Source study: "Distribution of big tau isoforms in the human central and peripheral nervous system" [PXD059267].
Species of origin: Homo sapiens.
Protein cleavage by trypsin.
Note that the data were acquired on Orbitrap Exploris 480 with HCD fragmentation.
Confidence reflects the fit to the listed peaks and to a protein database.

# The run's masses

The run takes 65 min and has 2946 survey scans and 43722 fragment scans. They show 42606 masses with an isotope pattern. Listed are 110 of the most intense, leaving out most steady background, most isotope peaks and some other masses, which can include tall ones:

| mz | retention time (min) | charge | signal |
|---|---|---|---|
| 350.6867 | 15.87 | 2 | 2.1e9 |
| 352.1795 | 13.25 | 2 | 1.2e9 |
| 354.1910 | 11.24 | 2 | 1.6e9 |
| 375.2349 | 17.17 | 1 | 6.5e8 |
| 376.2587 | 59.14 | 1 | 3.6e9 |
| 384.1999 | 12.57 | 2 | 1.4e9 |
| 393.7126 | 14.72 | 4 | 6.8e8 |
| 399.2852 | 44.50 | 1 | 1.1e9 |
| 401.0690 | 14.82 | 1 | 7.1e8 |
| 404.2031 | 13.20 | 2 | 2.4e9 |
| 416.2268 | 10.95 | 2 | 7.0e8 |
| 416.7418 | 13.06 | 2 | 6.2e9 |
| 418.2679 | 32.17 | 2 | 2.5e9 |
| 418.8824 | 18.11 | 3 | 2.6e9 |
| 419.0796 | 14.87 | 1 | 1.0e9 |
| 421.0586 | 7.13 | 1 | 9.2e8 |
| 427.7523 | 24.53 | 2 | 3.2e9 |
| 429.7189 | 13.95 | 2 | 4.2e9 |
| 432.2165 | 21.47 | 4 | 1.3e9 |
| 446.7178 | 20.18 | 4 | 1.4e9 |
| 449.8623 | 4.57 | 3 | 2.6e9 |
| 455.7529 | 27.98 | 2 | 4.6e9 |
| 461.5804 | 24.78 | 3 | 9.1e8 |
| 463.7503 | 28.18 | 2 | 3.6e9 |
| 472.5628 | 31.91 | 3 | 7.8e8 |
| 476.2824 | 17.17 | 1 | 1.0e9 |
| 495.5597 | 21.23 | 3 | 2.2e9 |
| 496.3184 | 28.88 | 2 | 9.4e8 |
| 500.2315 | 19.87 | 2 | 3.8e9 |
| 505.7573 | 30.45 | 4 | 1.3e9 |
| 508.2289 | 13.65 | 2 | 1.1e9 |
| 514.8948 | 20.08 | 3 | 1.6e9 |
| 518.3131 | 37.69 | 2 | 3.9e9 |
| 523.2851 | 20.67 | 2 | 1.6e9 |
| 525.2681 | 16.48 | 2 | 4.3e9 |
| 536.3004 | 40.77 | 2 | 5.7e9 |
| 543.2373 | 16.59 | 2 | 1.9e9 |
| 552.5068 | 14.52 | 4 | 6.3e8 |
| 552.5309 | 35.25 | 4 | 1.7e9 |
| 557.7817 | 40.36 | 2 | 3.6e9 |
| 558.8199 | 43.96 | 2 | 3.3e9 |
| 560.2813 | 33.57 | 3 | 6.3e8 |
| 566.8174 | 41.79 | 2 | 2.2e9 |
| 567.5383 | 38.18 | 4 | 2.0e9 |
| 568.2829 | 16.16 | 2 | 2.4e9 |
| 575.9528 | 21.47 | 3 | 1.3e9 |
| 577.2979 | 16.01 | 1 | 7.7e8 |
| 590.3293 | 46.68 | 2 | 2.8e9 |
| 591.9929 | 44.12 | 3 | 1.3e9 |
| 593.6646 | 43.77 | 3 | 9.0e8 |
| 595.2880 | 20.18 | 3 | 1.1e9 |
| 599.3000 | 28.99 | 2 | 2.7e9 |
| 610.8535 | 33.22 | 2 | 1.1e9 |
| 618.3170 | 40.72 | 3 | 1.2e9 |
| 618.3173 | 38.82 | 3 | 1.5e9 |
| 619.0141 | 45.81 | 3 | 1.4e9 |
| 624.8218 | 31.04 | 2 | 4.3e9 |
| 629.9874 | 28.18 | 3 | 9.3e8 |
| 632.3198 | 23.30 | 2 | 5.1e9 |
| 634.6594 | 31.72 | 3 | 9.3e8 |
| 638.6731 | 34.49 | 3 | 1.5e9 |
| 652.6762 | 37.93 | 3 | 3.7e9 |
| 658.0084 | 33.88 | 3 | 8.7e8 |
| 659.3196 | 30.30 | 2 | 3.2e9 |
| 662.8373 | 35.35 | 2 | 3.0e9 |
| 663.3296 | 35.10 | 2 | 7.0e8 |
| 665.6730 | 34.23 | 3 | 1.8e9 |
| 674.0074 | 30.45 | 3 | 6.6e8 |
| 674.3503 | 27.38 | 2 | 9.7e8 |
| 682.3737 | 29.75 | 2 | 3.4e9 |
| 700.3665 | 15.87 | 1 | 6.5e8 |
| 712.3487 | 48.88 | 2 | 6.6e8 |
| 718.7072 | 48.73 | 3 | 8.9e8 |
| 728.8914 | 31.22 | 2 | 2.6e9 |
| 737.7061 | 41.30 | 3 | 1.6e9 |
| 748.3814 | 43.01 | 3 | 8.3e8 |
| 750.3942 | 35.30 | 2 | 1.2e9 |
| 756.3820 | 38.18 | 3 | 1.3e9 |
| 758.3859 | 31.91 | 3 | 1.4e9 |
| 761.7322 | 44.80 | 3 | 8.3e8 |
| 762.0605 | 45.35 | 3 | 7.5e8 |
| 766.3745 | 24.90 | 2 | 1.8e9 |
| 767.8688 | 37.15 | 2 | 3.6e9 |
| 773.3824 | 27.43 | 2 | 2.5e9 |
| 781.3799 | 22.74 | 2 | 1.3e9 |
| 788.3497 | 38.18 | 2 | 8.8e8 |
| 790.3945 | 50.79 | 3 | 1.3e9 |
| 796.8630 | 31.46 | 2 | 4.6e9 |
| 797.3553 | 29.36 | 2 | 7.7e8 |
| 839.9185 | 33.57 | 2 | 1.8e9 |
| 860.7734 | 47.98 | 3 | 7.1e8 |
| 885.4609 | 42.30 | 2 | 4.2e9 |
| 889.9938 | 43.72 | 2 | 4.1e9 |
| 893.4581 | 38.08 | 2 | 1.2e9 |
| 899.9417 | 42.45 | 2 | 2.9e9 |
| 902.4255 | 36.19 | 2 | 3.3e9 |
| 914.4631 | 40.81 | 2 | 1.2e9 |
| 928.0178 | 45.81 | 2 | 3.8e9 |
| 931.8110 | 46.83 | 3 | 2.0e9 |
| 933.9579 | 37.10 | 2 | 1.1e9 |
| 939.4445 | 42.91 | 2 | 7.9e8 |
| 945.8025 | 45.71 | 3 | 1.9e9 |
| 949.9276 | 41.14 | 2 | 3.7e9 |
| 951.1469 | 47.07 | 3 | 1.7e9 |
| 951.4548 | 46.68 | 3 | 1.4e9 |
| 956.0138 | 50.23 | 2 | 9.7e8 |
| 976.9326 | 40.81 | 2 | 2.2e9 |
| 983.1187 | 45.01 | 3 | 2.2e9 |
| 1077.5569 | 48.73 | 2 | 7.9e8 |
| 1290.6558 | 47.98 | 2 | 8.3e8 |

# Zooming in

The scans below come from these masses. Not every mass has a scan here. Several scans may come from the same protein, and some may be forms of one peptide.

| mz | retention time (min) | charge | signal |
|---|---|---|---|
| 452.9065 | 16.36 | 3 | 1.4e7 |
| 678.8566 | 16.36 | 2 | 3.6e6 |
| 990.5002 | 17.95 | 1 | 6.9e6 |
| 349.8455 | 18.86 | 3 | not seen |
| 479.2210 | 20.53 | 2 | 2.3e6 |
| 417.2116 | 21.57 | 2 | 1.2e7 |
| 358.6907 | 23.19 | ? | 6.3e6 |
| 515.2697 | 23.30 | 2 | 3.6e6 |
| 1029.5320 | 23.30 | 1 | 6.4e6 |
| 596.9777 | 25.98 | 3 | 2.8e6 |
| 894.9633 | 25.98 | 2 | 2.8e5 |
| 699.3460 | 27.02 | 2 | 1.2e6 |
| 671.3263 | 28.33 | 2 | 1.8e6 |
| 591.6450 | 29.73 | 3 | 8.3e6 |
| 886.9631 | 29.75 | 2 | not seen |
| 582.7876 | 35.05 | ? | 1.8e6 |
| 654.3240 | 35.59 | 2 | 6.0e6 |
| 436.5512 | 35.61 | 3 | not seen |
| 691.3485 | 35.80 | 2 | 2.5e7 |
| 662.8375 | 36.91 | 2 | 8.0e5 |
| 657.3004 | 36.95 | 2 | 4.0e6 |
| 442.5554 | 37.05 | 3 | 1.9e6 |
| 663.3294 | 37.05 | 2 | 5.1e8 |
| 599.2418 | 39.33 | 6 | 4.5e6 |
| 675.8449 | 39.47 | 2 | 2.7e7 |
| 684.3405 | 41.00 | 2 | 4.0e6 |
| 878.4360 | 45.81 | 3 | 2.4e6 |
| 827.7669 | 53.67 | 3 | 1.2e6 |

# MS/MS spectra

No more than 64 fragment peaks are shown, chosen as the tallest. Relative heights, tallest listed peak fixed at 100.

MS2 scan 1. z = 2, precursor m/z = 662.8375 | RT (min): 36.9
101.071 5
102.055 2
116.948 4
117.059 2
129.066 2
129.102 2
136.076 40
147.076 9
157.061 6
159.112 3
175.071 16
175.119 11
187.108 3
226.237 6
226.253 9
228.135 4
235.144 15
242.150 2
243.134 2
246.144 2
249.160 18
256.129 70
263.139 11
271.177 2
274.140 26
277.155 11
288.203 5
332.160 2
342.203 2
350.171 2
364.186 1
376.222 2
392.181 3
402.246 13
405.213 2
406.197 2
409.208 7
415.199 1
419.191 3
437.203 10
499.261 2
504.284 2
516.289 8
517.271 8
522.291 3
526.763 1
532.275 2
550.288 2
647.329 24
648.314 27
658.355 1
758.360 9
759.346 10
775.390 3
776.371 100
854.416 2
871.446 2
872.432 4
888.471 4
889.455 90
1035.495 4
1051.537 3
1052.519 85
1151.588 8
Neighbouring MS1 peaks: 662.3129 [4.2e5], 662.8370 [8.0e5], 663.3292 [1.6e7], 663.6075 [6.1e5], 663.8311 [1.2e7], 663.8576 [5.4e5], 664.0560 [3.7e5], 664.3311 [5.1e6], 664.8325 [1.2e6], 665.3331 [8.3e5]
Fragment assignments:
* 175.12 = y1 +R
* 288.20 = y2 +L
* 402.25 = y3 +N
* 516.29 = y4 +N
* 647.33 = y5 +M
* 775.39 = y6 +Q
* 888.47 = y7 +L
* 1051.54 = y8 +Y
* 175.07 = b2 +SS
* 274.14 = b3 +V
* 437.20 = b4 +Y
* 550.29 = b5 +L
* 271.18 = y2-NH3
* 499.26 = y4-NH3
* 758.36 = y6-NH3
* 871.45 = y7-NH3
* 157.06 = b2-H2O
* 256.13 = b3-H2O
* 419.19 = b4-H2O
* 532.28 = b5-H2O
* 147.08 = a2
* 246.14 = a3
* 409.21 = a4
* 522.29 = a5
* 332.16 = internal SVY-H2O
* 350.17 = internal SVY
* 376.22 = internal VYL
* 405.21 = internal YLQ
* 504.28 = internal VYLQ
* 101.07 = Imm-Q
* 136.08 = Imm-Y
Best candidate: SSVYLQMNNLR
Confidence in the match: 0.99

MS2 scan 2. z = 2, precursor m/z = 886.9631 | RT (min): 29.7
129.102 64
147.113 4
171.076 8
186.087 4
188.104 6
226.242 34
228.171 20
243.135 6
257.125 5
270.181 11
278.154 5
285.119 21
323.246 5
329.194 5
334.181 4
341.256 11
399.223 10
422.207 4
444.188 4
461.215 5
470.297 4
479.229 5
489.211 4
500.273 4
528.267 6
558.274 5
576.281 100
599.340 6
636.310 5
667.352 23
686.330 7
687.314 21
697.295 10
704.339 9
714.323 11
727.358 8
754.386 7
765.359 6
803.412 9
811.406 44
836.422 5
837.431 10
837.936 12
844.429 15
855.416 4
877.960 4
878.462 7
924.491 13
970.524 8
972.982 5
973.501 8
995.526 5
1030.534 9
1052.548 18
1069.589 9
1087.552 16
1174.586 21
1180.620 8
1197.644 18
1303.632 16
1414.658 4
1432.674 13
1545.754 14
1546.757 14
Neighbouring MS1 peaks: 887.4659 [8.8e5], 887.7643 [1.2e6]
Fragment assignments:
* 147.11 = y1 +K
* 278.15 = y2 +M
* 422.21 = y4 +GS
* 479.23 = y5 +G
* 576.28 = y6 +P
* 704.34 = y7 +Q
* 803.41 = y8 +V
* 1030.53 = y11 +GGL
* 1087.55 = y12 +G
* 1174.59 = y13 +S
* 1303.63 = y14 +E
* 1432.67 = y15 +E
* 1545.75 = y16 +L
* 837.43 = y17++ +K
* 228.17 = b2 +VK
* 341.26 = b3 +L
* 470.30 = b4 +E
* 599.34 = b5 +E
* 970.52 = b10
* 1069.59 = b11 +V
* 1197.64 = b12 +Q
* 129.10 = y1-H2O
* 461.22 = y5-H2O
* 558.27 = y6-H2O
* 686.33 = y7-H2O
* 687.31 = y7-NH3
* 1414.66 = y15-H2O
* 323.25 = b3-H2O
* 1180.62 = b12-NH3
* 667.35 = b14-H2O++
* 877.96 = p-H2O++
* 243.14 = internal LE
* 270.18 = internal GLV
* 500.27 = internal KLEE
* 837.94 = y17++ 13C
* 878.46 = p-H2O++ 13C
* 1546.76 = y16 13C
Best candidate: VKLEESGGGLVQPGGSMK
Confidence in the match: 0.99

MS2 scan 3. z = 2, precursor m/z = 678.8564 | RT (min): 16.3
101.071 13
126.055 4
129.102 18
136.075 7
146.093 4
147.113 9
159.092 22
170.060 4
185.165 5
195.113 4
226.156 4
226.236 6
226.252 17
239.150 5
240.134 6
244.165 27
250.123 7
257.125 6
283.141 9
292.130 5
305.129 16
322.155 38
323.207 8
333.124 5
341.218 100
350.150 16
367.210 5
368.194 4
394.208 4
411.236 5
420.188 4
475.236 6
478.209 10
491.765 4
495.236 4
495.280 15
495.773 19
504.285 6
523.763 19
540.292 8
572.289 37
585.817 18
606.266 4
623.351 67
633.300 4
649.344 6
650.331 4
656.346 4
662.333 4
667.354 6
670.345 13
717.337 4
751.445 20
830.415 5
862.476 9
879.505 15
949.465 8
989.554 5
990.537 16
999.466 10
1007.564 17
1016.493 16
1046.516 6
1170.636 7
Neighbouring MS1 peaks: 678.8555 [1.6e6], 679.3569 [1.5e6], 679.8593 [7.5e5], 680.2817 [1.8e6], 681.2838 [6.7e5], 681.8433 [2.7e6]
Fragment assignments:
* 147.11 = y1 +K
* 244.17 = y2 +P
* 341.22 = y3 +P
* 623.35 = y6 +PGQ
* 751.45 = y7 +K
* 879.51 = y8 +Q
* 1007.56 = y9 +Q
* 504.29 = y9++
* 1170.64 = y10 +Y
* 585.82 = y10++
* 350.15 = b2 +WY
* 478.21 = b3 +Q
* 606.27 = b4 +Q
* 1016.49 = b8
* 129.10 = y1-H2O
* 226.16 = y2-H2O
* 323.21 = y3-H2O
* 862.48 = y8-NH3
* 990.54 = y9-NH3
* 495.77 = y9-NH3++
* 717.34 = b5-NH3
* 999.47 = b8-NH3
* 322.16 = a2
* 670.35 = p-NH3++
* 195.11 = internal PP
* 257.13 = internal QQ
* 283.14 = internal PGQ
* 292.13 = internal YQ
* 411.24 = internal QKPG
* 420.19 = internal YQQ
* 101.07 = Imm-Q
* 136.08 = Imm-Y
* 159.09 = Imm-W
Best candidate: WYQQKPGQPPK
Confidence in the match: 0.99

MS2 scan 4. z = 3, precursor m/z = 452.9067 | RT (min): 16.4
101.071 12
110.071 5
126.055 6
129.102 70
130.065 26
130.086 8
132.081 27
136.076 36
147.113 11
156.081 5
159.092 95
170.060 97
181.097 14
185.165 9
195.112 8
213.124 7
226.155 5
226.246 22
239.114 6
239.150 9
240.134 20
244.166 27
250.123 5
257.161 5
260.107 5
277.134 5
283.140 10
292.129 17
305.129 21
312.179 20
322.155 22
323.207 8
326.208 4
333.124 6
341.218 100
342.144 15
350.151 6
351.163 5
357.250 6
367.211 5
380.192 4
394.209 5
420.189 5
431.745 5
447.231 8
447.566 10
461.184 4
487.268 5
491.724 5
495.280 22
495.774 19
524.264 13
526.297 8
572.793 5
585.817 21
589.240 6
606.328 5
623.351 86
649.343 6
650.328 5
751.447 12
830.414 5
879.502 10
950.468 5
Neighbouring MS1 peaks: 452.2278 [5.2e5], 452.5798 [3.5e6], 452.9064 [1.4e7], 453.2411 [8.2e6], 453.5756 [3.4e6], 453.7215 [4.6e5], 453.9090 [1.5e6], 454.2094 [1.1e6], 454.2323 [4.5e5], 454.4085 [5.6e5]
Same neutral mass as scan 3, in a different charge state and at about the same time. Shared peaks include that scan's b2, y1, y2, y3, y6, y7, y8 and y10++.
Fragment assignments:
* 147.11 = y1 +K
* 244.17 = y2 +P
* 341.22 = y3 +P
* 526.30 = y5 +GQ
* 623.35 = y6 +P
* 312.18 = y6++
* 751.45 = y7 +K
* 879.50 = y8 +Q
* 585.82 = y10++ +YQ
* 350.15 = b2 +WY
* 129.10 = y1-H2O
* 130.09 = y1-NH3
* 226.16 = y2-H2O
* 323.21 = y3-H2O
* 606.33 = y6-NH3
* 431.75 = y8-NH3++
* 495.77 = y9-NH3++
* 461.18 = b3-NH3
* 589.24 = b4-NH3
* 322.16 = a2
* 447.23 = p-NH3+++
* 195.11 = internal PP
* 257.16 = internal QK
* 283.14 = internal PGQ
* 292.13 = internal YQ
* 380.19 = internal PGQP
* 420.19 = internal YQQ
* 101.07 = Imm-Q
* 136.08 = Imm-Y
* 159.09 = Imm-W
* 447.57 = p-NH3+++ 13C
Best candidate: WYQQKPGQPPK
Confidence in the match: 0.99

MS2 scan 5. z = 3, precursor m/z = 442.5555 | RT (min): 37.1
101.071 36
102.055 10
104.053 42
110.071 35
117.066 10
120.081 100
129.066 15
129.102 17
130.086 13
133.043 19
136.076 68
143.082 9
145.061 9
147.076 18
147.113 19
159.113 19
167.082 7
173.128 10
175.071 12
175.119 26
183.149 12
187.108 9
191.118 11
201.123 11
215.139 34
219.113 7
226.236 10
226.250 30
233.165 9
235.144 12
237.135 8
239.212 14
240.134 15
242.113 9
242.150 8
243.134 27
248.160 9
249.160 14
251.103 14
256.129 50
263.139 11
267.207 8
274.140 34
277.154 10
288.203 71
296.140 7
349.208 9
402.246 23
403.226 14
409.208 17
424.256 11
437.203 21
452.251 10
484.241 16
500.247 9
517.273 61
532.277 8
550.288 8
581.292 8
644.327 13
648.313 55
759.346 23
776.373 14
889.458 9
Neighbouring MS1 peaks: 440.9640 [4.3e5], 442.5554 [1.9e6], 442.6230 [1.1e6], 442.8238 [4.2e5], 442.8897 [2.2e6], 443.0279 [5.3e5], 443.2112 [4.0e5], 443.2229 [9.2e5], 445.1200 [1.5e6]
Compared with scan 1, this peptide measures about 0.98 Da heavier. The peaks in common include that scan's b2, b3, b4, b5, y1 and y2. Moved by the same mass: that scan's y3 to 403.23, y4 to 517.27, y5 to 648.31, y6 to 776.37, y7 to 889.46.
Fragment assignments:
* 175.12 = y1 +R
* 288.20 = y2 +L
* 403.23 = y3 +N[+0.9840]
* 517.27 = y4 +N
* 648.31 = y5 +M
* 776.37 = y6 +Q
* 889.46 = y7 +L
* 175.07 = b2 +SS
* 274.14 = b3 +V
* 437.20 = b4 +Y
* 550.29 = b5 +L
* 500.25 = y4-NH3
* 759.35 = y6-NH3
* 256.13 = b3-H2O
* 532.28 = b5-H2O
* 147.08 = a2
* 409.21 = a4
* 159.11 = internal SV-CO
* 187.11 = internal SV
* 235.14 = internal VY-CO
* 242.15 = internal LQ
* 249.16 = internal YL-CO
* 263.14 = internal VY
* 277.15 = internal YL
* 101.07 = Imm-Q
* 104.05 = Imm-M
* 136.08 = Imm-Y
Best candidate: SSVYLQMNN[+0.9840]LR
Confidence in the match: 0.65
Lower-ranked matches: SSVYLQMN[+0.9840]NLR (confidence 0.35)
The doubt is over which residue is modified.

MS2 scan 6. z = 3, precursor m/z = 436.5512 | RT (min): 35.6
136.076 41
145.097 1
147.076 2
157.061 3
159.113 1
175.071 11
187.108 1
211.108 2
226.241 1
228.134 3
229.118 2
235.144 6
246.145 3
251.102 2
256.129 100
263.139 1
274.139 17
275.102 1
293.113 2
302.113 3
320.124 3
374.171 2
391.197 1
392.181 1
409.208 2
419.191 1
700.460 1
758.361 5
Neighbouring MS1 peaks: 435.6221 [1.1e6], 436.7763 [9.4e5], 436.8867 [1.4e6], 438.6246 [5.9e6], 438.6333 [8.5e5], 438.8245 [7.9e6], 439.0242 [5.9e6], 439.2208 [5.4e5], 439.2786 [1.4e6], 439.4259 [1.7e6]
Fragment assignments:
* 758.36 = y6
* 175.07 = b2 +SS
* 274.14 = b3 +V
* 157.06 = b2-H2O
* 256.13 = b3-H2O
* 419.19 = b4-H2O
* 147.08 = a2
* 246.15 = a3
* 159.11 = internal SV-CO
* 187.11 = internal SV
* 228.13 = internal NL
* 235.14 = internal VY-CO
* 263.14 = internal VY
* 136.08 = Imm-Y
Best candidate: SSVYLQMN[-17.0265]NLR
Confidence in the match: 0.10
Lower-ranked matches: SSVYLQMNN[-17.0265]LR (confidence 0.10); SSVYLQ[-17.0265]MNNLR (confidence 0.10); anything else (confidence 0.70)
The doubt is over which residue is modified.

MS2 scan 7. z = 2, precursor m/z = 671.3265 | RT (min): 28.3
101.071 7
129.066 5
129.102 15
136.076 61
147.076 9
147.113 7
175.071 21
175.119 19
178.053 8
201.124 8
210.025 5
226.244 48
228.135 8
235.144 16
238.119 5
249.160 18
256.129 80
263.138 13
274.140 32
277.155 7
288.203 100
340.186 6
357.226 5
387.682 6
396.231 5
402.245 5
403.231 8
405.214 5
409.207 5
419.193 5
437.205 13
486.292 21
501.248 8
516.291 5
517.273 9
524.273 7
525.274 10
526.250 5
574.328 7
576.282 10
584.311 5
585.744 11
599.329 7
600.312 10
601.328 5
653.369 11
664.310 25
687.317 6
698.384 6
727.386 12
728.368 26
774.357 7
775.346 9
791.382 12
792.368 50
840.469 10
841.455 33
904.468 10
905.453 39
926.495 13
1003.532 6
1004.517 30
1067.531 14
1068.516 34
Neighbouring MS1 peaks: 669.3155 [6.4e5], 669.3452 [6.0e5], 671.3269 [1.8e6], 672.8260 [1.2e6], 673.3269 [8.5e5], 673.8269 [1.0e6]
Compared with scan 1, this peptide measures about 16.98 Da heavier. The peaks in common include scan 1's b2, b3, b4, y1 and y2. Moved by the same mass: that scan's y5 to 664.31, y6 to 792.37, y7 to 905.45, y8 to 1068.52.
Fragment assignments:
* 175.12 = y1 +R
* 288.20 = y2 +L
* 403.23 = y3 +N[+0.9840]
* 517.27 = y4 +N
* 664.31 = y5 +M[+15.9949]
* 792.37 = y6 +Q
* 905.45 = y7 +L
* 1068.52 = y8 +Y
* 175.07 = b2 +SS
* 274.14 = b3 +V
* 437.21 = b4 +Y
* 600.31 = y5-CH4SO
* 728.37 = y6-CH4SO
* 775.35 = y6-NH3
* 841.46 = y7-CH4SO
* 1004.52 = y8-CH4SO
* 526.25 = y8-NH3++
* 256.13 = b3-H2O
* 419.19 = b4-H2O
* 147.08 = a2
* 409.21 = a4
* 235.14 = internal VY-CO
* 249.16 = internal YL-CO
* 263.14 = internal VY
* 277.16 = internal YL
* 405.21 = internal YLQ
* 101.07 = Imm-Q
* 136.08 = Imm-Y
Best candidate: SSVYLQM[+15.9949]NN[+0.9840]LR
Confidence in the match: 0.90
Lower-ranked matches: SSVYLQM[+15.9949]N[+0.9840]NLR (confidence 0.05)
The doubt is over which residue is modified.

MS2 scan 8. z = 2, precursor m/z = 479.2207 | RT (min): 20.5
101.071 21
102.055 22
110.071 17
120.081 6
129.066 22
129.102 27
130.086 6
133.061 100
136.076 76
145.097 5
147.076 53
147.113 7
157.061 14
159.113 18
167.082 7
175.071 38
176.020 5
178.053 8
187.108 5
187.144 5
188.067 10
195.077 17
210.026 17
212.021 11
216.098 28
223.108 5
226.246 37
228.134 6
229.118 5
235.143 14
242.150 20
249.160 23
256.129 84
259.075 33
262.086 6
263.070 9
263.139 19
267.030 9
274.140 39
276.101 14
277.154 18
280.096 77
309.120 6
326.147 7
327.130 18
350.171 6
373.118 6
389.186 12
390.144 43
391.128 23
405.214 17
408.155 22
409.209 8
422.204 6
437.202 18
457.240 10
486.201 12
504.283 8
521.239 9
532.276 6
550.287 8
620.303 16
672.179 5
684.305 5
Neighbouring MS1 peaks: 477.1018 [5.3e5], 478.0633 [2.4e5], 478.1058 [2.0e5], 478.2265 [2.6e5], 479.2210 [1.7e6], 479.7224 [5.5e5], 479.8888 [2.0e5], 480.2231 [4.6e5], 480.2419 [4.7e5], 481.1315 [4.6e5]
Relative to scan 1, this peptide measures about 367.23 Da lighter. Shared peaks include that scan's b2, b3, b4 and b5. Moved by the same mass: that scan's y5 to 280.10 (y2 here), y6 to 408.16 (y3 here), y7 to 521.24 (y4 here), y8 to 684.31 (y5 here).
Fragment assignments:
* 133.06 = y1 +N
* 280.10 = y2 +M[+15.9949]
* 408.16 = y3 +Q
* 521.24 = y4 +L
* 684.31 = y5 +Y
* 175.07 = b2 +SS
* 274.14 = b3 +V
* 437.20 = b4 +Y
* 550.29 = b5 +L
* 216.10 = y2-CH4SO
* 262.09 = y2-H2O
* 263.07 = y2-NH3
* 390.14 = y3-H2O
* 391.13 = y3-NH3
* 457.24 = y4-CH4SO
* 620.30 = y5-CH4SO
* 157.06 = b2-H2O
* 256.13 = b3-H2O
* 532.28 = b5-H2O
* 147.08 = a2
* 409.21 = a4
* 159.11 = internal SV-CO
* 187.11 = internal SV
* 235.14 = internal VY-CO
* 242.15 = internal LQ
* 249.16 = internal YL-CO
* 263.14 = internal VY
* 276.10 = internal QM[+15.9949]
* 277.15 = internal YL
* 350.17 = internal SVY
* 389.19 = internal LQM[+15.9949]
* 405.21 = internal YLQ
* 504.28 = internal VYLQ
* 101.07 = Imm-Q
* 136.08 = Imm-Y
Best candidate: SSVYLQM[+15.9949]N
Confidence in the match: 0.99

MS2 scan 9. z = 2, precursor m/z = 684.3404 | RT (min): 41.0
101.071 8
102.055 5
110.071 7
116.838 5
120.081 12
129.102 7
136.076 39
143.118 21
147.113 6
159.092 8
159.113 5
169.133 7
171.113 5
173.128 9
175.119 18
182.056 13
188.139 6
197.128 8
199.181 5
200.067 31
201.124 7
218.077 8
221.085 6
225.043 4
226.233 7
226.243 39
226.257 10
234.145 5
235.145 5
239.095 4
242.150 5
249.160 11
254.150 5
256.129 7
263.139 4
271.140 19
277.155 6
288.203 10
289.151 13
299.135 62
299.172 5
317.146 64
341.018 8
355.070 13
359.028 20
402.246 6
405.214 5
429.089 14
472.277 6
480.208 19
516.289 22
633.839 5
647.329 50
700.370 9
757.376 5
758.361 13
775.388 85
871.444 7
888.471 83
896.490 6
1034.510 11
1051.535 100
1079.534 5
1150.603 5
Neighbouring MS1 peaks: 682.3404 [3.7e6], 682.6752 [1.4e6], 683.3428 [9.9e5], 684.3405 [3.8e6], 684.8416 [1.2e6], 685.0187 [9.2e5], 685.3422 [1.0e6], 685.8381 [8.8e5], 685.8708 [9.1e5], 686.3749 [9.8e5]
Compared with scan 1, the neutral mass is about 43.01 Da heavier. Shared peaks include that scan's y1, y2, y3, y4, y5, y6, y7 and y8. Moved by the same mass: scan 1's b2 to 218.08, b3 to 317.15, b4 to 480.21.
Fragment assignments:
* 175.12 = y1 +R
* 288.20 = y2 +L
* 402.25 = y3 +N
* 516.29 = y4 +N
* 647.33 = y5 +M
* 775.39 = y6 +Q
* 888.47 = y7 +L
* 1051.54 = y8 +Y
* 1150.60 = y9 +V
* 218.08 = b2 +[+43.0058]-SS
* 317.15 = b3 +V
* 480.21 = b4 +Y
* 758.36 = y6-NH3
* 871.44 = y7-NH3
* 1034.51 = y8-NH3
* 200.07 = b2-H2O
* 299.14 = b3-H2O
* 289.15 = a3
* 235.15 = internal VY-CO
* 242.15 = internal LQ
* 249.16 = internal YL-CO
* 263.14 = internal VY
* 277.16 = internal YL
* 405.21 = internal YLQ
* 101.07 = Imm-Q
* 136.08 = Imm-Y
Best candidate: [+43.0058]-SSVYLQMNNLR
Confidence in the match: 0.90

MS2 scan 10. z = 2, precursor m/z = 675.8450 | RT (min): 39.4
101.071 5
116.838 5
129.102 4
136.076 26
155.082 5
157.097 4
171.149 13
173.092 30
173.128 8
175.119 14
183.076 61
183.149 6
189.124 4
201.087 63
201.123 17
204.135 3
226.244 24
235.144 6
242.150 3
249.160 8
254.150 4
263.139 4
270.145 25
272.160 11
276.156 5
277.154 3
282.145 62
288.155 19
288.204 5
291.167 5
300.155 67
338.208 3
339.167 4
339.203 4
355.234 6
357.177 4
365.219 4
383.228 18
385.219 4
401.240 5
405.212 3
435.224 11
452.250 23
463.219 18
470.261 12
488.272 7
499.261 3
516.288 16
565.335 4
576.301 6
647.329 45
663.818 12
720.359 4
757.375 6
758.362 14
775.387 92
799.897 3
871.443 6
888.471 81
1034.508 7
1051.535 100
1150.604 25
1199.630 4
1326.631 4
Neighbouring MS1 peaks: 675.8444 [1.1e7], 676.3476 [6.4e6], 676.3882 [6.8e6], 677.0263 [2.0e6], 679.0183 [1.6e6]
Relative to scan 1, this peptide measures about 26.02 Da heavier. The peaks in common include that scan's y1, y2, y4, y5, y6, y7 and y8. Shifted by that mass: that scan's b2 to 201.09, b3 to 300.16, b4 to 463.22, b5 to 576.30.
Fragment assignments:
* 175.12 = y1 +R
* 288.20 = y2 +L
* 516.29 = y4 +NN
* 647.33 = y5 +M
* 775.39 = y6 +Q
* 888.47 = y7 +L
* 1051.54 = y8 +Y
* 1150.60 = y9 +V
* 201.09 = b2 +[+26.0157]-SS
* 300.16 = b3 +V
* 463.22 = b4 +Y
* 576.30 = b5 +L
* 385.22 = y3-NH3
* 499.26 = y4-NH3
* 758.36 = y6-NH3
* 871.44 = y7-NH3
* 1034.51 = y8-NH3
* 183.08 = b2-H2O
* 282.15 = b3-H2O
* 173.09 = a2
* 272.16 = a3
* 435.22 = a4
* 235.14 = internal VY-CO
* 242.15 = internal LQ
* 249.16 = internal YL-CO
* 263.14 = internal VY
* 277.15 = internal YL
* 405.21 = internal YLQ
* 101.07 = Imm-Q
* 136.08 = Imm-Y
Best candidate: [+26.0157]-SSVYLQMNNLR
Confidence in the match: 0.90

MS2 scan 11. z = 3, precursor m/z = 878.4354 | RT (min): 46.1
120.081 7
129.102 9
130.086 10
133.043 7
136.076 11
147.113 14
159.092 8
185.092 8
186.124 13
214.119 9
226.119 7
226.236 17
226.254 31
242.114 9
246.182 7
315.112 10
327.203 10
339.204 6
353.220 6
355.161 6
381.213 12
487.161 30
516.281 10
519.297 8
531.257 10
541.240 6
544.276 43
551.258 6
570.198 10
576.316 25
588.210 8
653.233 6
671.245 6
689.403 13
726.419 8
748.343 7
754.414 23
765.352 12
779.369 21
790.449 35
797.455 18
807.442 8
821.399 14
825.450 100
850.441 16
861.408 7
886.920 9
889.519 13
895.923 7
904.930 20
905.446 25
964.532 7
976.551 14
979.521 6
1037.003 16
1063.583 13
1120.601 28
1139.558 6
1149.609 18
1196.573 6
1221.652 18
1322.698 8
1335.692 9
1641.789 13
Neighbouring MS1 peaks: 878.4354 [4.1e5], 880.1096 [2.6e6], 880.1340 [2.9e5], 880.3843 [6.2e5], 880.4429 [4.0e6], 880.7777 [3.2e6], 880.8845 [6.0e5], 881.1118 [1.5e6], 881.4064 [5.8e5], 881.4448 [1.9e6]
Fragment assignments:
* 147.11 = y1 +K
* 246.18 = y2 +V
* 519.30 = y4 +C[+57.0215]L
* 576.32 = y5 +G
* 689.40 = y6 +L
* 790.45 = y7 +T
* 889.52 = y8 +V
* 976.55 = y9 +S
* 1063.58 = y10 +S
* 1120.60 = y11 +G
* 1221.65 = y12 +T
* 1322.70 = y13 +T
* 904.93 = y18++
* 381.21 = b4
* 544.28 = b5 +Y
* 754.41 = b7 +PL
* 825.45 = b8 +A
* 979.52 = b10 +PG
* 1139.56 = b11 +C[+57.0215]
* 1196.57 = b12 +G
* 129.10 = y1-H2O
* 130.09 = y1-NH3
* 895.92 = y18-H2O++
* 1037.00 = y21-NH3++
* 807.44 = b8-H2O
* 353.22 = a4
* 516.28 = a5
* 726.42 = a7
* 797.46 = a8
* 185.09 = internal PS
* 226.12 = internal APG
* 315.11 = internal PGC[+57.0215]
* 339.20 = internal LAPG
* 487.16 = internal PGC[+57.0215]GD
* 588.21 = internal PGC[+57.0215]GDT
* 133.04 = Imm-C(cam)
* 136.08 = Imm-Y
Best candidate: PPSVYPLAPGC[+57.0215]GDTTGSSVTLGC[+57.0215]LVK
Confidence in the match: 0.99

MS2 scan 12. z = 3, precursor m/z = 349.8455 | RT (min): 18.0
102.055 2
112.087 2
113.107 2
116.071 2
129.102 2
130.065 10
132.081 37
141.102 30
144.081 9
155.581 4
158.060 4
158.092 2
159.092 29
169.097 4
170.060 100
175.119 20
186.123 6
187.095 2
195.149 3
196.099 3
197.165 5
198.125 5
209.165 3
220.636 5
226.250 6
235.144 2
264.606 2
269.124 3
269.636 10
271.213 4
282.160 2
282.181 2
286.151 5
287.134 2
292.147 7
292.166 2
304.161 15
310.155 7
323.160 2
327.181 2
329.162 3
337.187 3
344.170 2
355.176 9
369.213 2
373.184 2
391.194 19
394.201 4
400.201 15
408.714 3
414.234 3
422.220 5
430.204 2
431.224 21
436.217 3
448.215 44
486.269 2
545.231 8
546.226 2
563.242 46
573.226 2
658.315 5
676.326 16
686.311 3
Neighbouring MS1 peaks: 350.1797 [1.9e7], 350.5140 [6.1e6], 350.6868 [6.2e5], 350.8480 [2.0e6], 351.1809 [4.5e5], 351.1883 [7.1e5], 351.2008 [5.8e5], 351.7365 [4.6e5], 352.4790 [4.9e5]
Fragment assignments:
* 175.12 = y1 +R
* 304.16 = y2 +E
* 391.19 = y3 +S
* 196.10 = y3++
* 448.22 = y4 +G
* 563.24 = y5 +D
* 676.33 = y6 +I
* 431.22 = y7++ +K[+57.0215]
* 158.09 = y1-NH3
* 286.15 = y2-H2O
* 287.13 = y2-NH3
* 373.18 = y3-H2O
* 187.10 = y3-H2O++
* 430.20 = y4-H2O
* 545.23 = y5-H2O
* 658.32 = y6-H2O
* 422.22 = y7-H2O++
* 355.18 = b2-NH3
* 292.15 = b4-NH3++
* 344.17 = p-NH3+++
* 414.23 = internal K[+57.0215]ID
* 102.06 = Imm-E
* 112.09 = Imm-R-NH3
* 159.09 = Imm-W
Best candidate: WK[+57.0215]IDGSER
Confidence in the match: 0.80
Lower-ranked matches: [+57.0215]-WKIDGSER (confidence 0.10)
The doubt is over which residue is modified.

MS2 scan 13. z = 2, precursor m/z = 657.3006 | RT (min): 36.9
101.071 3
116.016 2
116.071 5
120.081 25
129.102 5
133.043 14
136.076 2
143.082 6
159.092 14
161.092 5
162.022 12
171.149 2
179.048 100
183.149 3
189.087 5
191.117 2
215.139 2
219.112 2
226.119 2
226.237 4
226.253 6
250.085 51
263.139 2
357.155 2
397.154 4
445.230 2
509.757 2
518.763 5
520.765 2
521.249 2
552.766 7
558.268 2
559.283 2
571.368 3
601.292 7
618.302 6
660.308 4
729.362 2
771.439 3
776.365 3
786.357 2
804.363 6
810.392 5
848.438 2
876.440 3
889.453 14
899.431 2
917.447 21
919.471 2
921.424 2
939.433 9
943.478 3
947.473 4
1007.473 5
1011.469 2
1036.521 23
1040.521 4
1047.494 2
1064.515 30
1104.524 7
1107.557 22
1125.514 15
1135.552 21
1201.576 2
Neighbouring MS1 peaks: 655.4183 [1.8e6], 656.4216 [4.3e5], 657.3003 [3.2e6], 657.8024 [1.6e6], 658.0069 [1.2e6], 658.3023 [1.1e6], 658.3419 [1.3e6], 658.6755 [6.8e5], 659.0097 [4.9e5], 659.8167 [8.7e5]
Fragment assignments:
* 179.05 = y1 +C[+57.0215]
* 250.09 = y2 +A
* 397.15 = y3 +F
* 810.39 = y7
* 939.43 = y8 +E
* 1125.51 = y9 +W
* 189.09 = b2 +ST
* 660.31 = b5 +WER
* 804.36 = b7 +GS
* 917.45 = b8 +L
* 1064.52 = b9 +F
* 1135.55 = b10 +A
* 921.42 = y8-H2O
* 357.16 = b3-H2O
* 786.36 = b7-H2O
* 899.43 = b8-H2O
* 1047.49 = b9-NH3
* 161.09 = a2
* 776.37 = a7
* 889.45 = a8
* 1036.52 = a9
* 1107.56 = a10
* 191.12 = internal FA-CO
* 219.11 = internal FA
* 120.08 = Imm-F
* 133.04 = Imm-C(cam)
* 159.09 = Imm-W
Best candidate: STWERGSLFAC[+57.0215]
Confidence in the match: 0.99

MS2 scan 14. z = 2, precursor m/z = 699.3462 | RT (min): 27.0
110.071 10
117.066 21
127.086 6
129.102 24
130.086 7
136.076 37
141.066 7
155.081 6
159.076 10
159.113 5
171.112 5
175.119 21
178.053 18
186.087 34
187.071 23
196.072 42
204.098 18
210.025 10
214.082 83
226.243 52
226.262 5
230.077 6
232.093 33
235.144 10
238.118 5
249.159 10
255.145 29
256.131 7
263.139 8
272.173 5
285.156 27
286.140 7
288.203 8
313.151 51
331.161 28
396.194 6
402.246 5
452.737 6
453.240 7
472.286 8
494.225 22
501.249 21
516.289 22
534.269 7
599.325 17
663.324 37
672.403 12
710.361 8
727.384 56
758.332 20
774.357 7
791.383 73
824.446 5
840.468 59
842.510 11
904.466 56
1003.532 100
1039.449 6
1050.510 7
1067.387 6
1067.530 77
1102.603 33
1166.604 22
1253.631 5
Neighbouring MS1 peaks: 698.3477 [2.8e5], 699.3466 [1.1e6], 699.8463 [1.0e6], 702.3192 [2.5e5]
Compared with scan 1, this peptide measures about 73.02 Da heavier. Shared peaks include that scan's y1, y2, y3 and y4.
Fragment assignments:
* 175.12 = y1 +R
* 288.20 = y2 +L
* 402.25 = y3 +N
* 516.29 = y4 +N
* 663.32 = y5 +M[+15.9949]
* 791.38 = y6 +Q
* 396.19 = y6++
* 904.47 = y7 +L
* 452.74 = y7++
* 1067.53 = y8 +Y
* 534.27 = y8++
* 1166.60 = y9 +V
* 1253.63 = y10 +S
* 232.09 = b2 +[+57.0215]-SS
* 331.16 = b3 +V
* 494.23 = b4 +Y
* 599.33 = y5-CH4SO
* 727.38 = y6-CH4SO
* 774.36 = y6-NH3
* 840.47 = y7-CH4SO
* 1003.53 = y8-CH4SO
* 1050.51 = y8-NH3
* 1102.60 = y9-CH4SO
* 214.08 = b2-H2O
* 313.15 = b3-H2O
* 117.07 = a1
* 204.10 = a2
* 235.14 = internal VY-CO
* 263.14 = internal VY
* 136.08 = Imm-Y
* 453.24 = y7++ 13C
Best candidate: [+57.0215]-SSVYLQM[+15.9949]NNLR
Confidence in the match: 0.90

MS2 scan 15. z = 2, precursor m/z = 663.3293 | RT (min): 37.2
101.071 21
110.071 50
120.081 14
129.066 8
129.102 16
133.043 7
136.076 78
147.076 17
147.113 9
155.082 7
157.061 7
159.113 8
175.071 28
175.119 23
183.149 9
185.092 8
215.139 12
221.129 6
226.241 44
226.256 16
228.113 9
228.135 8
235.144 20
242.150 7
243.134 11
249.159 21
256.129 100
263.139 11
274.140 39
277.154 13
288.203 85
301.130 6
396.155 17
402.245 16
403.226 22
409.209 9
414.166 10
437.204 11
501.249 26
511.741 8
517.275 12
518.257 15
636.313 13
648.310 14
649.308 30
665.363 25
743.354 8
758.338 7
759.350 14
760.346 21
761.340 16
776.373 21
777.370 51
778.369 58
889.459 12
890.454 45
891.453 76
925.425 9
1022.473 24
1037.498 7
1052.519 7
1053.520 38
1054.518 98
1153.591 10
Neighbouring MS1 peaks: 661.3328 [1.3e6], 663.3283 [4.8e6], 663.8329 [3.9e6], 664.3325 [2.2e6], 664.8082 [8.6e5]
Compared with scan 1, this peptide measures about 0.98 Da heavier. The peaks in common include scan 1's b2, b3, b4, y1 and y2. Moved by the same mass: that scan's y3 to 403.23, y4 to 517.28, y5 to 648.31, y6 to 776.37, y7 to 889.46.
Fragment assignments:
* 175.12 = y1 +R
* 288.20 = y2 +L
* 403.23 = y3 +N[+0.9840]
* 517.28 = y4 +N
* 648.31 = y5 +M
* 776.37 = y6 +Q
* 889.46 = y7 +L
* 1052.52 = y8 +Y
* 175.07 = b2 +SS
* 274.14 = b3 +V
* 437.20 = b4 +Y
* 759.35 = y6-NH3
* 518.26 = y8-NH3++
* 157.06 = b2-H2O
* 256.13 = b3-H2O
* 147.08 = a2
* 409.21 = a4
* 101.07 = Imm-Q
* 136.08 = Imm-Y
Best candidate: SSVYLQMNN[+0.9840]LR
Confidence in the match: 0.65
Lower-ranked matches: SSVYLQMN[+0.9840]NLR (confidence 0.30)
The doubt is over which residue is modified.

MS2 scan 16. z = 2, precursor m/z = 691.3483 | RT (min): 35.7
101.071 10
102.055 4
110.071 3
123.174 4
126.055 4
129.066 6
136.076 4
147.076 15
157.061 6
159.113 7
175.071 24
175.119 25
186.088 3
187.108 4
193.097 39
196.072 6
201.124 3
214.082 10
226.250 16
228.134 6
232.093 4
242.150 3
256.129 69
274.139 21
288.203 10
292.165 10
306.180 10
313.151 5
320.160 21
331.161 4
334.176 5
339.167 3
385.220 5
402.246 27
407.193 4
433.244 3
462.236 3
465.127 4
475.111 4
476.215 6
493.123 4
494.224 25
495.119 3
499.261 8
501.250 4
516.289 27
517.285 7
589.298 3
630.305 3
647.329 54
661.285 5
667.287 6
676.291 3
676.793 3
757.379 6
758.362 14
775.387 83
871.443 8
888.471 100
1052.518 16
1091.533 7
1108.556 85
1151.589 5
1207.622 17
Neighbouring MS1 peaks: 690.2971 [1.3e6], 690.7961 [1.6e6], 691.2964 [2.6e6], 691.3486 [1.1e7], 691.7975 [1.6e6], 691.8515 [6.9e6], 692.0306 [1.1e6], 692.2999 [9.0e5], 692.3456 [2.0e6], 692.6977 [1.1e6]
Fragment assignments: nothing assigned
Best candidate: unassigned

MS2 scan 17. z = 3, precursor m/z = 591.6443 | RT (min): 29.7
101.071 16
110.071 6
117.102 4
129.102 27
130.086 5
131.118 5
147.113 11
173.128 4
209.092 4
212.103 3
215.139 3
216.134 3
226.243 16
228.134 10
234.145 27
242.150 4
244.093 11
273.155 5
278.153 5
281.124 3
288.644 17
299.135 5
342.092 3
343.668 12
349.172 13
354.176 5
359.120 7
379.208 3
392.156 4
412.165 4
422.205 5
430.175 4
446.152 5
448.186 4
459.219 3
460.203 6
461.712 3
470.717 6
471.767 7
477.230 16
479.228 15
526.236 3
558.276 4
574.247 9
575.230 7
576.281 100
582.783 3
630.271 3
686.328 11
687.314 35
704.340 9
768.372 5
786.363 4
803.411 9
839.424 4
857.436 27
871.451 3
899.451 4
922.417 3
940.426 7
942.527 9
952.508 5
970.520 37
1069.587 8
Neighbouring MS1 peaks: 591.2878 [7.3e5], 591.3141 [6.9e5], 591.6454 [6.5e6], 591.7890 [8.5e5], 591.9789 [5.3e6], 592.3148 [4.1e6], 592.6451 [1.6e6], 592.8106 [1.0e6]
Same neutral mass as scan 2, at another charge and at about the same time. Shared peaks include scan 2's b11, y1, y2, y4, y5, y6, y7 and y8.
Fragment assignments:
* 147.11 = y1 +K
* 278.15 = y2 +M
* 422.21 = y4 +GS
* 479.23 = y5 +G
* 576.28 = y6 +P
* 288.64 = y6++
* 704.34 = y7 +Q
* 803.41 = y8 +V
* 857.44 = b9
* 970.52 = b10 +L
* 1069.59 = b11 +V
* 129.10 = y1-H2O
* 130.09 = y1-NH3
* 558.28 = y6-H2O
* 686.33 = y7-H2O
* 687.31 = y7-NH3
* 343.67 = y7-H2O++
* 839.42 = b9-H2O
* 952.51 = b10-H2O
* 942.53 = a10
* 212.10 = internal PGG
* 228.13 = internal VQ
* 299.14 = internal PGGS
* 430.18 = internal PGGSM
* 101.07 = Imm-Q
Best candidate: VKLEESGGGLVQPGGSMK
Confidence in the match: 0.90

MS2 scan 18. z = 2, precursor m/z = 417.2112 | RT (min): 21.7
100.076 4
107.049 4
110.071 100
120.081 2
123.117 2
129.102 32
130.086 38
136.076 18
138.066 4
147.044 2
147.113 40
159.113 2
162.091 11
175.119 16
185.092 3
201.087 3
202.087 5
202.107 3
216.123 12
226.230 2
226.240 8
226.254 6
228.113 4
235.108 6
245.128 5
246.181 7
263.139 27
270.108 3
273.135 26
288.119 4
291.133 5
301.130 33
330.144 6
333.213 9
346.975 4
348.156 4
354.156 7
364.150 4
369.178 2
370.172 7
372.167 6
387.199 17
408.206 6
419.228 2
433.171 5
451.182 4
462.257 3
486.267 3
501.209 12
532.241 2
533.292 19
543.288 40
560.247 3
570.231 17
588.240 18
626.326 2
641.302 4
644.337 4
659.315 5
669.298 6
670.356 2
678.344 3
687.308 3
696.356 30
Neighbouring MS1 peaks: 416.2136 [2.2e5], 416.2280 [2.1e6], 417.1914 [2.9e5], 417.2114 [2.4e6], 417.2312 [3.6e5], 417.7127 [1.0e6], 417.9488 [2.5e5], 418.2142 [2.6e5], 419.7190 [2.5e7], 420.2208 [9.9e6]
Fragment assignments:
* 147.11 = y1 +K
* 246.18 = y2 +V
* 333.21 = y3 +S
* 462.26 = y4 +E
* 533.29 = y5 +A
* 696.36 = y6 +Y
* 301.13 = b2 +HY
* 372.17 = b3 +A
* 501.21 = b4 +E
* 588.24 = b5 +S
* 687.31 = b6 +V
* 129.10 = y1-H2O
* 130.09 = y1-NH3
* 678.34 = y6-H2O
* 354.16 = b3-H2O
* 570.23 = b5-H2O
* 669.30 = b6-H2O
* 273.14 = a2
* 560.25 = a5
* 659.32 = a6
* 408.21 = p-H2O++
* 201.09 = internal AE
* 235.11 = internal YA
* 270.11 = internal AES-H2O
* 288.12 = internal AES
* 364.15 = internal YAE
* 451.18 = internal YAES
* 110.07 = Imm-H
* 136.08 = Imm-Y
Best candidate: HYAESVK
Confidence in the match: 0.99

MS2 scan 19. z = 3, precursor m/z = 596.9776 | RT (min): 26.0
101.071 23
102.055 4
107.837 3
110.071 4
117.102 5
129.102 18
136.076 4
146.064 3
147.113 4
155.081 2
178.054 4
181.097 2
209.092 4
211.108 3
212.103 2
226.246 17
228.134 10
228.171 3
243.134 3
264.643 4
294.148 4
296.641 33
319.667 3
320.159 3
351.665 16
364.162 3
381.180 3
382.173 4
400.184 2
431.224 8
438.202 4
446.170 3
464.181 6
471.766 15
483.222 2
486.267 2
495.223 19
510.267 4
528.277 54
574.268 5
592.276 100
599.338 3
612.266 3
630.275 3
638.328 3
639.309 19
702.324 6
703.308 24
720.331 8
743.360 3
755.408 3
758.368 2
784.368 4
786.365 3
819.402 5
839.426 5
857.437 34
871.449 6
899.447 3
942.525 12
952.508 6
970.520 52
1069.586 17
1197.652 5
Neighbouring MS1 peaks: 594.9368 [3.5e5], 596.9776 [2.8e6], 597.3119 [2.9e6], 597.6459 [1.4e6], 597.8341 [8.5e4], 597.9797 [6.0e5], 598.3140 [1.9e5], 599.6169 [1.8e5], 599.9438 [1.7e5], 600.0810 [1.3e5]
Against scan 2, this peptide measures about 16.00 Da heavier. The peaks in common include that scan's b2, b5, b10, b11, b12 and y1. Shifted by that mass: that scan's y2 to 294.15, y4 to 438.20, y5 to 495.22, y6 to 592.28, y7 to 720.33.
Fragment assignments:
* 147.11 = y1 +K
* 294.15 = y2 +M[+15.9949]
* 381.18 = y3 +S
* 438.20 = y4 +G
* 495.22 = y5 +G
* 592.28 = y6 +P
* 296.64 = y6++
* 720.33 = y7 +Q
* 819.40 = y8 +V
* 228.17 = b2 +VK
* 599.34 = b5 +LEE
* 857.44 = b9
* 970.52 = b10 +L
* 1069.59 = b11 +V
* 1197.65 = b12 +Q
* 129.10 = y1-H2O
* 431.22 = y5-CH4SO
* 528.28 = y6-CH4SO
* 574.27 = y6-H2O
* 264.64 = y6-CH4SO++
* 702.32 = y7-H2O
* 703.31 = y7-NH3
* 351.67 = y7-H2O++
* 755.41 = y8-CH4SO
* 839.43 = b9-H2O
* 952.51 = b10-H2O
* 942.53 = a10
* 155.08 = internal PG
* 212.10 = internal PGG
* 228.13 = internal VQ
* 243.13 = internal LE
* 446.17 = internal PGGSM[+15.9949]
* 101.07 = Imm-Q
* 102.06 = Imm-E
Best candidate: VKLEESGGGLVQPGGSM[+15.9949]K
Confidence in the match: 0.99

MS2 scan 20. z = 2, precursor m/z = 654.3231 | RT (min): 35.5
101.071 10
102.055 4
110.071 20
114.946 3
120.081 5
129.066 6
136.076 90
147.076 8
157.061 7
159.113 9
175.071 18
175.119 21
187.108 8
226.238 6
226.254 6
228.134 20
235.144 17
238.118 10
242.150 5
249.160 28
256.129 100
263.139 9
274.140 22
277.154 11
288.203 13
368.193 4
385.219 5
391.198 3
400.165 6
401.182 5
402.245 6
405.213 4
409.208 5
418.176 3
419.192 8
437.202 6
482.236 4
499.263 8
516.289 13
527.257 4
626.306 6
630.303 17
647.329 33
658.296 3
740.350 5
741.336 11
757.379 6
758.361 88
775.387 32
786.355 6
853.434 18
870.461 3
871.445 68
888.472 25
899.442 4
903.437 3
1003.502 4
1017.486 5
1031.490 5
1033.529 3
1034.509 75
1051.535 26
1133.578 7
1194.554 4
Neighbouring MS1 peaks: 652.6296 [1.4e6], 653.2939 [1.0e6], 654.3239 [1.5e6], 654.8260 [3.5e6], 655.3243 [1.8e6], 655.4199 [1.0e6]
Relative to scan 1, this peptide measures about 17.03 Da lighter. Recurring here: that scan's b2, b3, b4, y1, y2, y3, y4 and y5. Shifted by that mass: that scan's y6 to 758.36, y7 to 871.45, y8 to 1034.51.
Fragment assignments:
* 175.12 = y1 +R
* 288.20 = y2 +L
* 402.25 = y3 +N
* 516.29 = y4 +N
* 647.33 = y5 +M
* 758.36 = y6 +Q[-17.0265]
* 871.45 = y7 +L
* 1034.51 = y8 +Y
* 1133.58 = y9 +V
* 175.07 = b2 +SS
* 274.14 = b3 +V
* 437.20 = b4 +Y
* 385.22 = y3-NH3
* 499.26 = y4-NH3
* 630.30 = y5-NH3
* 741.34 = y6-NH3
* 1017.49 = y8-NH3
* 157.06 = b2-H2O
* 256.13 = b3-H2O
* 419.19 = b4-H2O
* 147.08 = a2
* 409.21 = a4
* 159.11 = internal SV-CO
* 187.11 = internal SV
* 228.13 = internal NL
* 235.14 = internal VY-CO
* 249.16 = internal YL-CO
* 263.14 = internal VY
* 277.15 = internal YL
* 136.08 = Imm-Y
Best candidate: SSVYLQ[-17.0265]MNNLR
Confidence in the match: 0.65
Lower-ranked matches: SSVYLQMNN[-17.0265]LR (confidence 0.05); SSVYLQMN[-17.0265]NLR (confidence 0.05); anything else (confidence 0.25)
The doubt is over which residue is modified.

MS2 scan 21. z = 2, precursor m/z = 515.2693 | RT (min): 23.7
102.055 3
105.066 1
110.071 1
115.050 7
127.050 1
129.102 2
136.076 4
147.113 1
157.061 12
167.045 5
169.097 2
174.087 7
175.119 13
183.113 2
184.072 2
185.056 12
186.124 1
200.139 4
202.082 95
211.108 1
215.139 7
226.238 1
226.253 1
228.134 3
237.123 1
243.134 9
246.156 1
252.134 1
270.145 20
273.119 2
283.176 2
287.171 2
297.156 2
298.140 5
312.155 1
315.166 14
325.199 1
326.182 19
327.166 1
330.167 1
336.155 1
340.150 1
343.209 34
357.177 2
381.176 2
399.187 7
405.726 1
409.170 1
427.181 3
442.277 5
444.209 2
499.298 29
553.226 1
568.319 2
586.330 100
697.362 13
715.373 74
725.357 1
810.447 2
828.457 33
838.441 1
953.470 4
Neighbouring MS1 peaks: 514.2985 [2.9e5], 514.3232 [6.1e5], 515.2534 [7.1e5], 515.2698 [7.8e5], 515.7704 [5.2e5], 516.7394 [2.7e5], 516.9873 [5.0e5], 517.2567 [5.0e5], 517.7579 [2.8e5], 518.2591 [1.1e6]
Fragment assignments:
* 175.12 = y1 +R
* 246.16 = y2 +A
* 343.21 = y3 +P
* 442.28 = y4 +V
* 499.30 = y5 +G
* 586.33 = y6 +S
* 715.37 = y7 +E
* 828.46 = y8 +L
* 202.08 = b2 +SN
* 315.17 = b3 +L
* 444.21 = b4 +E
* 325.20 = y3-H2O
* 326.18 = y3-NH3
* 568.32 = y6-H2O
* 697.36 = y7-H2O
* 810.45 = y8-H2O
* 405.73 = y8-H2O++
* 184.07 = b2-H2O
* 185.06 = b2-NH3
* 297.16 = b3-H2O
* 298.14 = b3-NH3
* 427.18 = b4-NH3
* 174.09 = a2
* 287.17 = a3
* 169.10 = internal PA
* 200.14 = internal NL-CO
* 215.14 = internal LE-CO
* 228.13 = internal NL
* 243.13 = internal LE
* 312.16 = internal LES-H2O
* 330.17 = internal LES
* 357.18 = internal NLE
* 102.06 = Imm-E
Best candidate: SNLESGVPAR
Confidence in the match: 0.99

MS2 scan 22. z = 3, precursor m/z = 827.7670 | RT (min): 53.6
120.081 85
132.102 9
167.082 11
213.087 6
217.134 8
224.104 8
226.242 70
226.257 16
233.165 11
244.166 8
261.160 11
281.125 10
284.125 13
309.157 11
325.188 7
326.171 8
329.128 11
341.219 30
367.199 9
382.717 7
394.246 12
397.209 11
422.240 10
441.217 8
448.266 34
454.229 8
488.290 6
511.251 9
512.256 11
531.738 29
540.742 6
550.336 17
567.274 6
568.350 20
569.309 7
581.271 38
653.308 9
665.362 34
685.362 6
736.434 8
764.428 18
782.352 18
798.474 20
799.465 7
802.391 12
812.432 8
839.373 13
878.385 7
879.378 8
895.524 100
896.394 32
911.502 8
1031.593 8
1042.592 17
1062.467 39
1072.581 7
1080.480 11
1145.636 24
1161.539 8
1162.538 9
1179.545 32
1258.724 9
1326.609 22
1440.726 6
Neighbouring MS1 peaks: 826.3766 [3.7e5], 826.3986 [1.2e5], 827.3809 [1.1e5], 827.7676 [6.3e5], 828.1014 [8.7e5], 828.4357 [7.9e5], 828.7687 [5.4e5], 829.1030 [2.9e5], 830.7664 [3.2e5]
Fragment assignments:
* 132.10 = y1 +L
* 798.47 = y7
* 895.52 = y8 +P
* 448.27 = y8++
* 1042.59 = y9 +F
* 329.13 = b3 +C[+57.0215]PA
* 653.31 = b6 +PNL
* 782.35 = b7 +E
* 839.37 = b8 +G
* 896.39 = b9 +G
* 1080.48 = b11 +PS
* 1179.55 = b12 +V
* 1326.61 = b13 +F
* 878.39 = b9-H2O
* 1062.47 = b11-H2O
* 1161.54 = b12-H2O
* 233.17 = internal FI-CO
* 261.16 = internal FI
* 309.16 = internal PPN
* 325.19 = internal PNL
* 422.24 = internal PPNI
* 454.23 = internal PNLE
* 511.25 = internal PNLEG
* 550.34 = internal PPNIK
* 665.36 = internal PPNIKD
* 120.08 = Imm-F
* 1162.54 = b12-H2O 13C
Best candidate: C[+57.0215]PAPNLEGGPSVFIFPPNIKDVL
Confidence in the match: 0.98

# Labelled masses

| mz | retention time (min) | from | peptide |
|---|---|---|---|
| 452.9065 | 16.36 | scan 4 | WYQQKPGQPPK |
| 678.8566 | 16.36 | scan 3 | WYQQKPGQPPK |
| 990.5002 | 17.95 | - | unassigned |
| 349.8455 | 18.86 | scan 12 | WK[+57.0215]IDGSER (site uncertain) |
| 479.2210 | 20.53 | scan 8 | SSVYLQM[+15.9949]N |
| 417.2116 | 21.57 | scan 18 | HYAESVK |
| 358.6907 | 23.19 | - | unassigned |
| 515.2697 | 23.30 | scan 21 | SNLESGVPAR |
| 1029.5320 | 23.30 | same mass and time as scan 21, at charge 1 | SNLESGVPAR |
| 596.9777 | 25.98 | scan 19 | VKLEESGGGLVQPGGSM[+15.9949]K |
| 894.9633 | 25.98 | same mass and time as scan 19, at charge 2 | VKLEESGGGLVQPGGSM[+15.9949]K |
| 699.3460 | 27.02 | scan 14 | [+57.0215]-SSVYLQM[+15.9949]NNLR |
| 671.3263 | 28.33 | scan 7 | SSVYLQM[+15.9949]NN[+0.9840]LR (site uncertain) |
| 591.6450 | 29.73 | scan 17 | VKLEESGGGLVQPGGSMK |
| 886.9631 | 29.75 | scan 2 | VKLEESGGGLVQPGGSMK |
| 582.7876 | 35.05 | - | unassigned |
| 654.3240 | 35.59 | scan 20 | SSVYLQ[-17.0265]MNNLR (uncertain) |
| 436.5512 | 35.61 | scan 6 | SSVYLQMN[-17.0265]NLR (only a guess) |
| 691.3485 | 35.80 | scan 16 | unassigned |
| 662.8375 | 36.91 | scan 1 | SSVYLQMNNLR |
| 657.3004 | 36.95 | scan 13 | STWERGSLFAC[+57.0215] |
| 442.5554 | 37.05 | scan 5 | SSVYLQMNN[+0.9840]LR (site uncertain) |
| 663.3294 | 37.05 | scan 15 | SSVYLQMNN[+0.9840]LR (site uncertain) |
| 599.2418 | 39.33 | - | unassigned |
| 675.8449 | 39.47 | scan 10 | [+26.0157]-SSVYLQMNNLR |
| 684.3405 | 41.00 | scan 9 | [+43.0058]-SSVYLQMNNLR |
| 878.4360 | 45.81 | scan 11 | PPSVYPLAPGC[+57.0215]GDTTGSSVTLGC[+57.0215]LVK |
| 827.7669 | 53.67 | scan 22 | C[+57.0215]PAPNLEGGPSVFIFPPNIKDVL |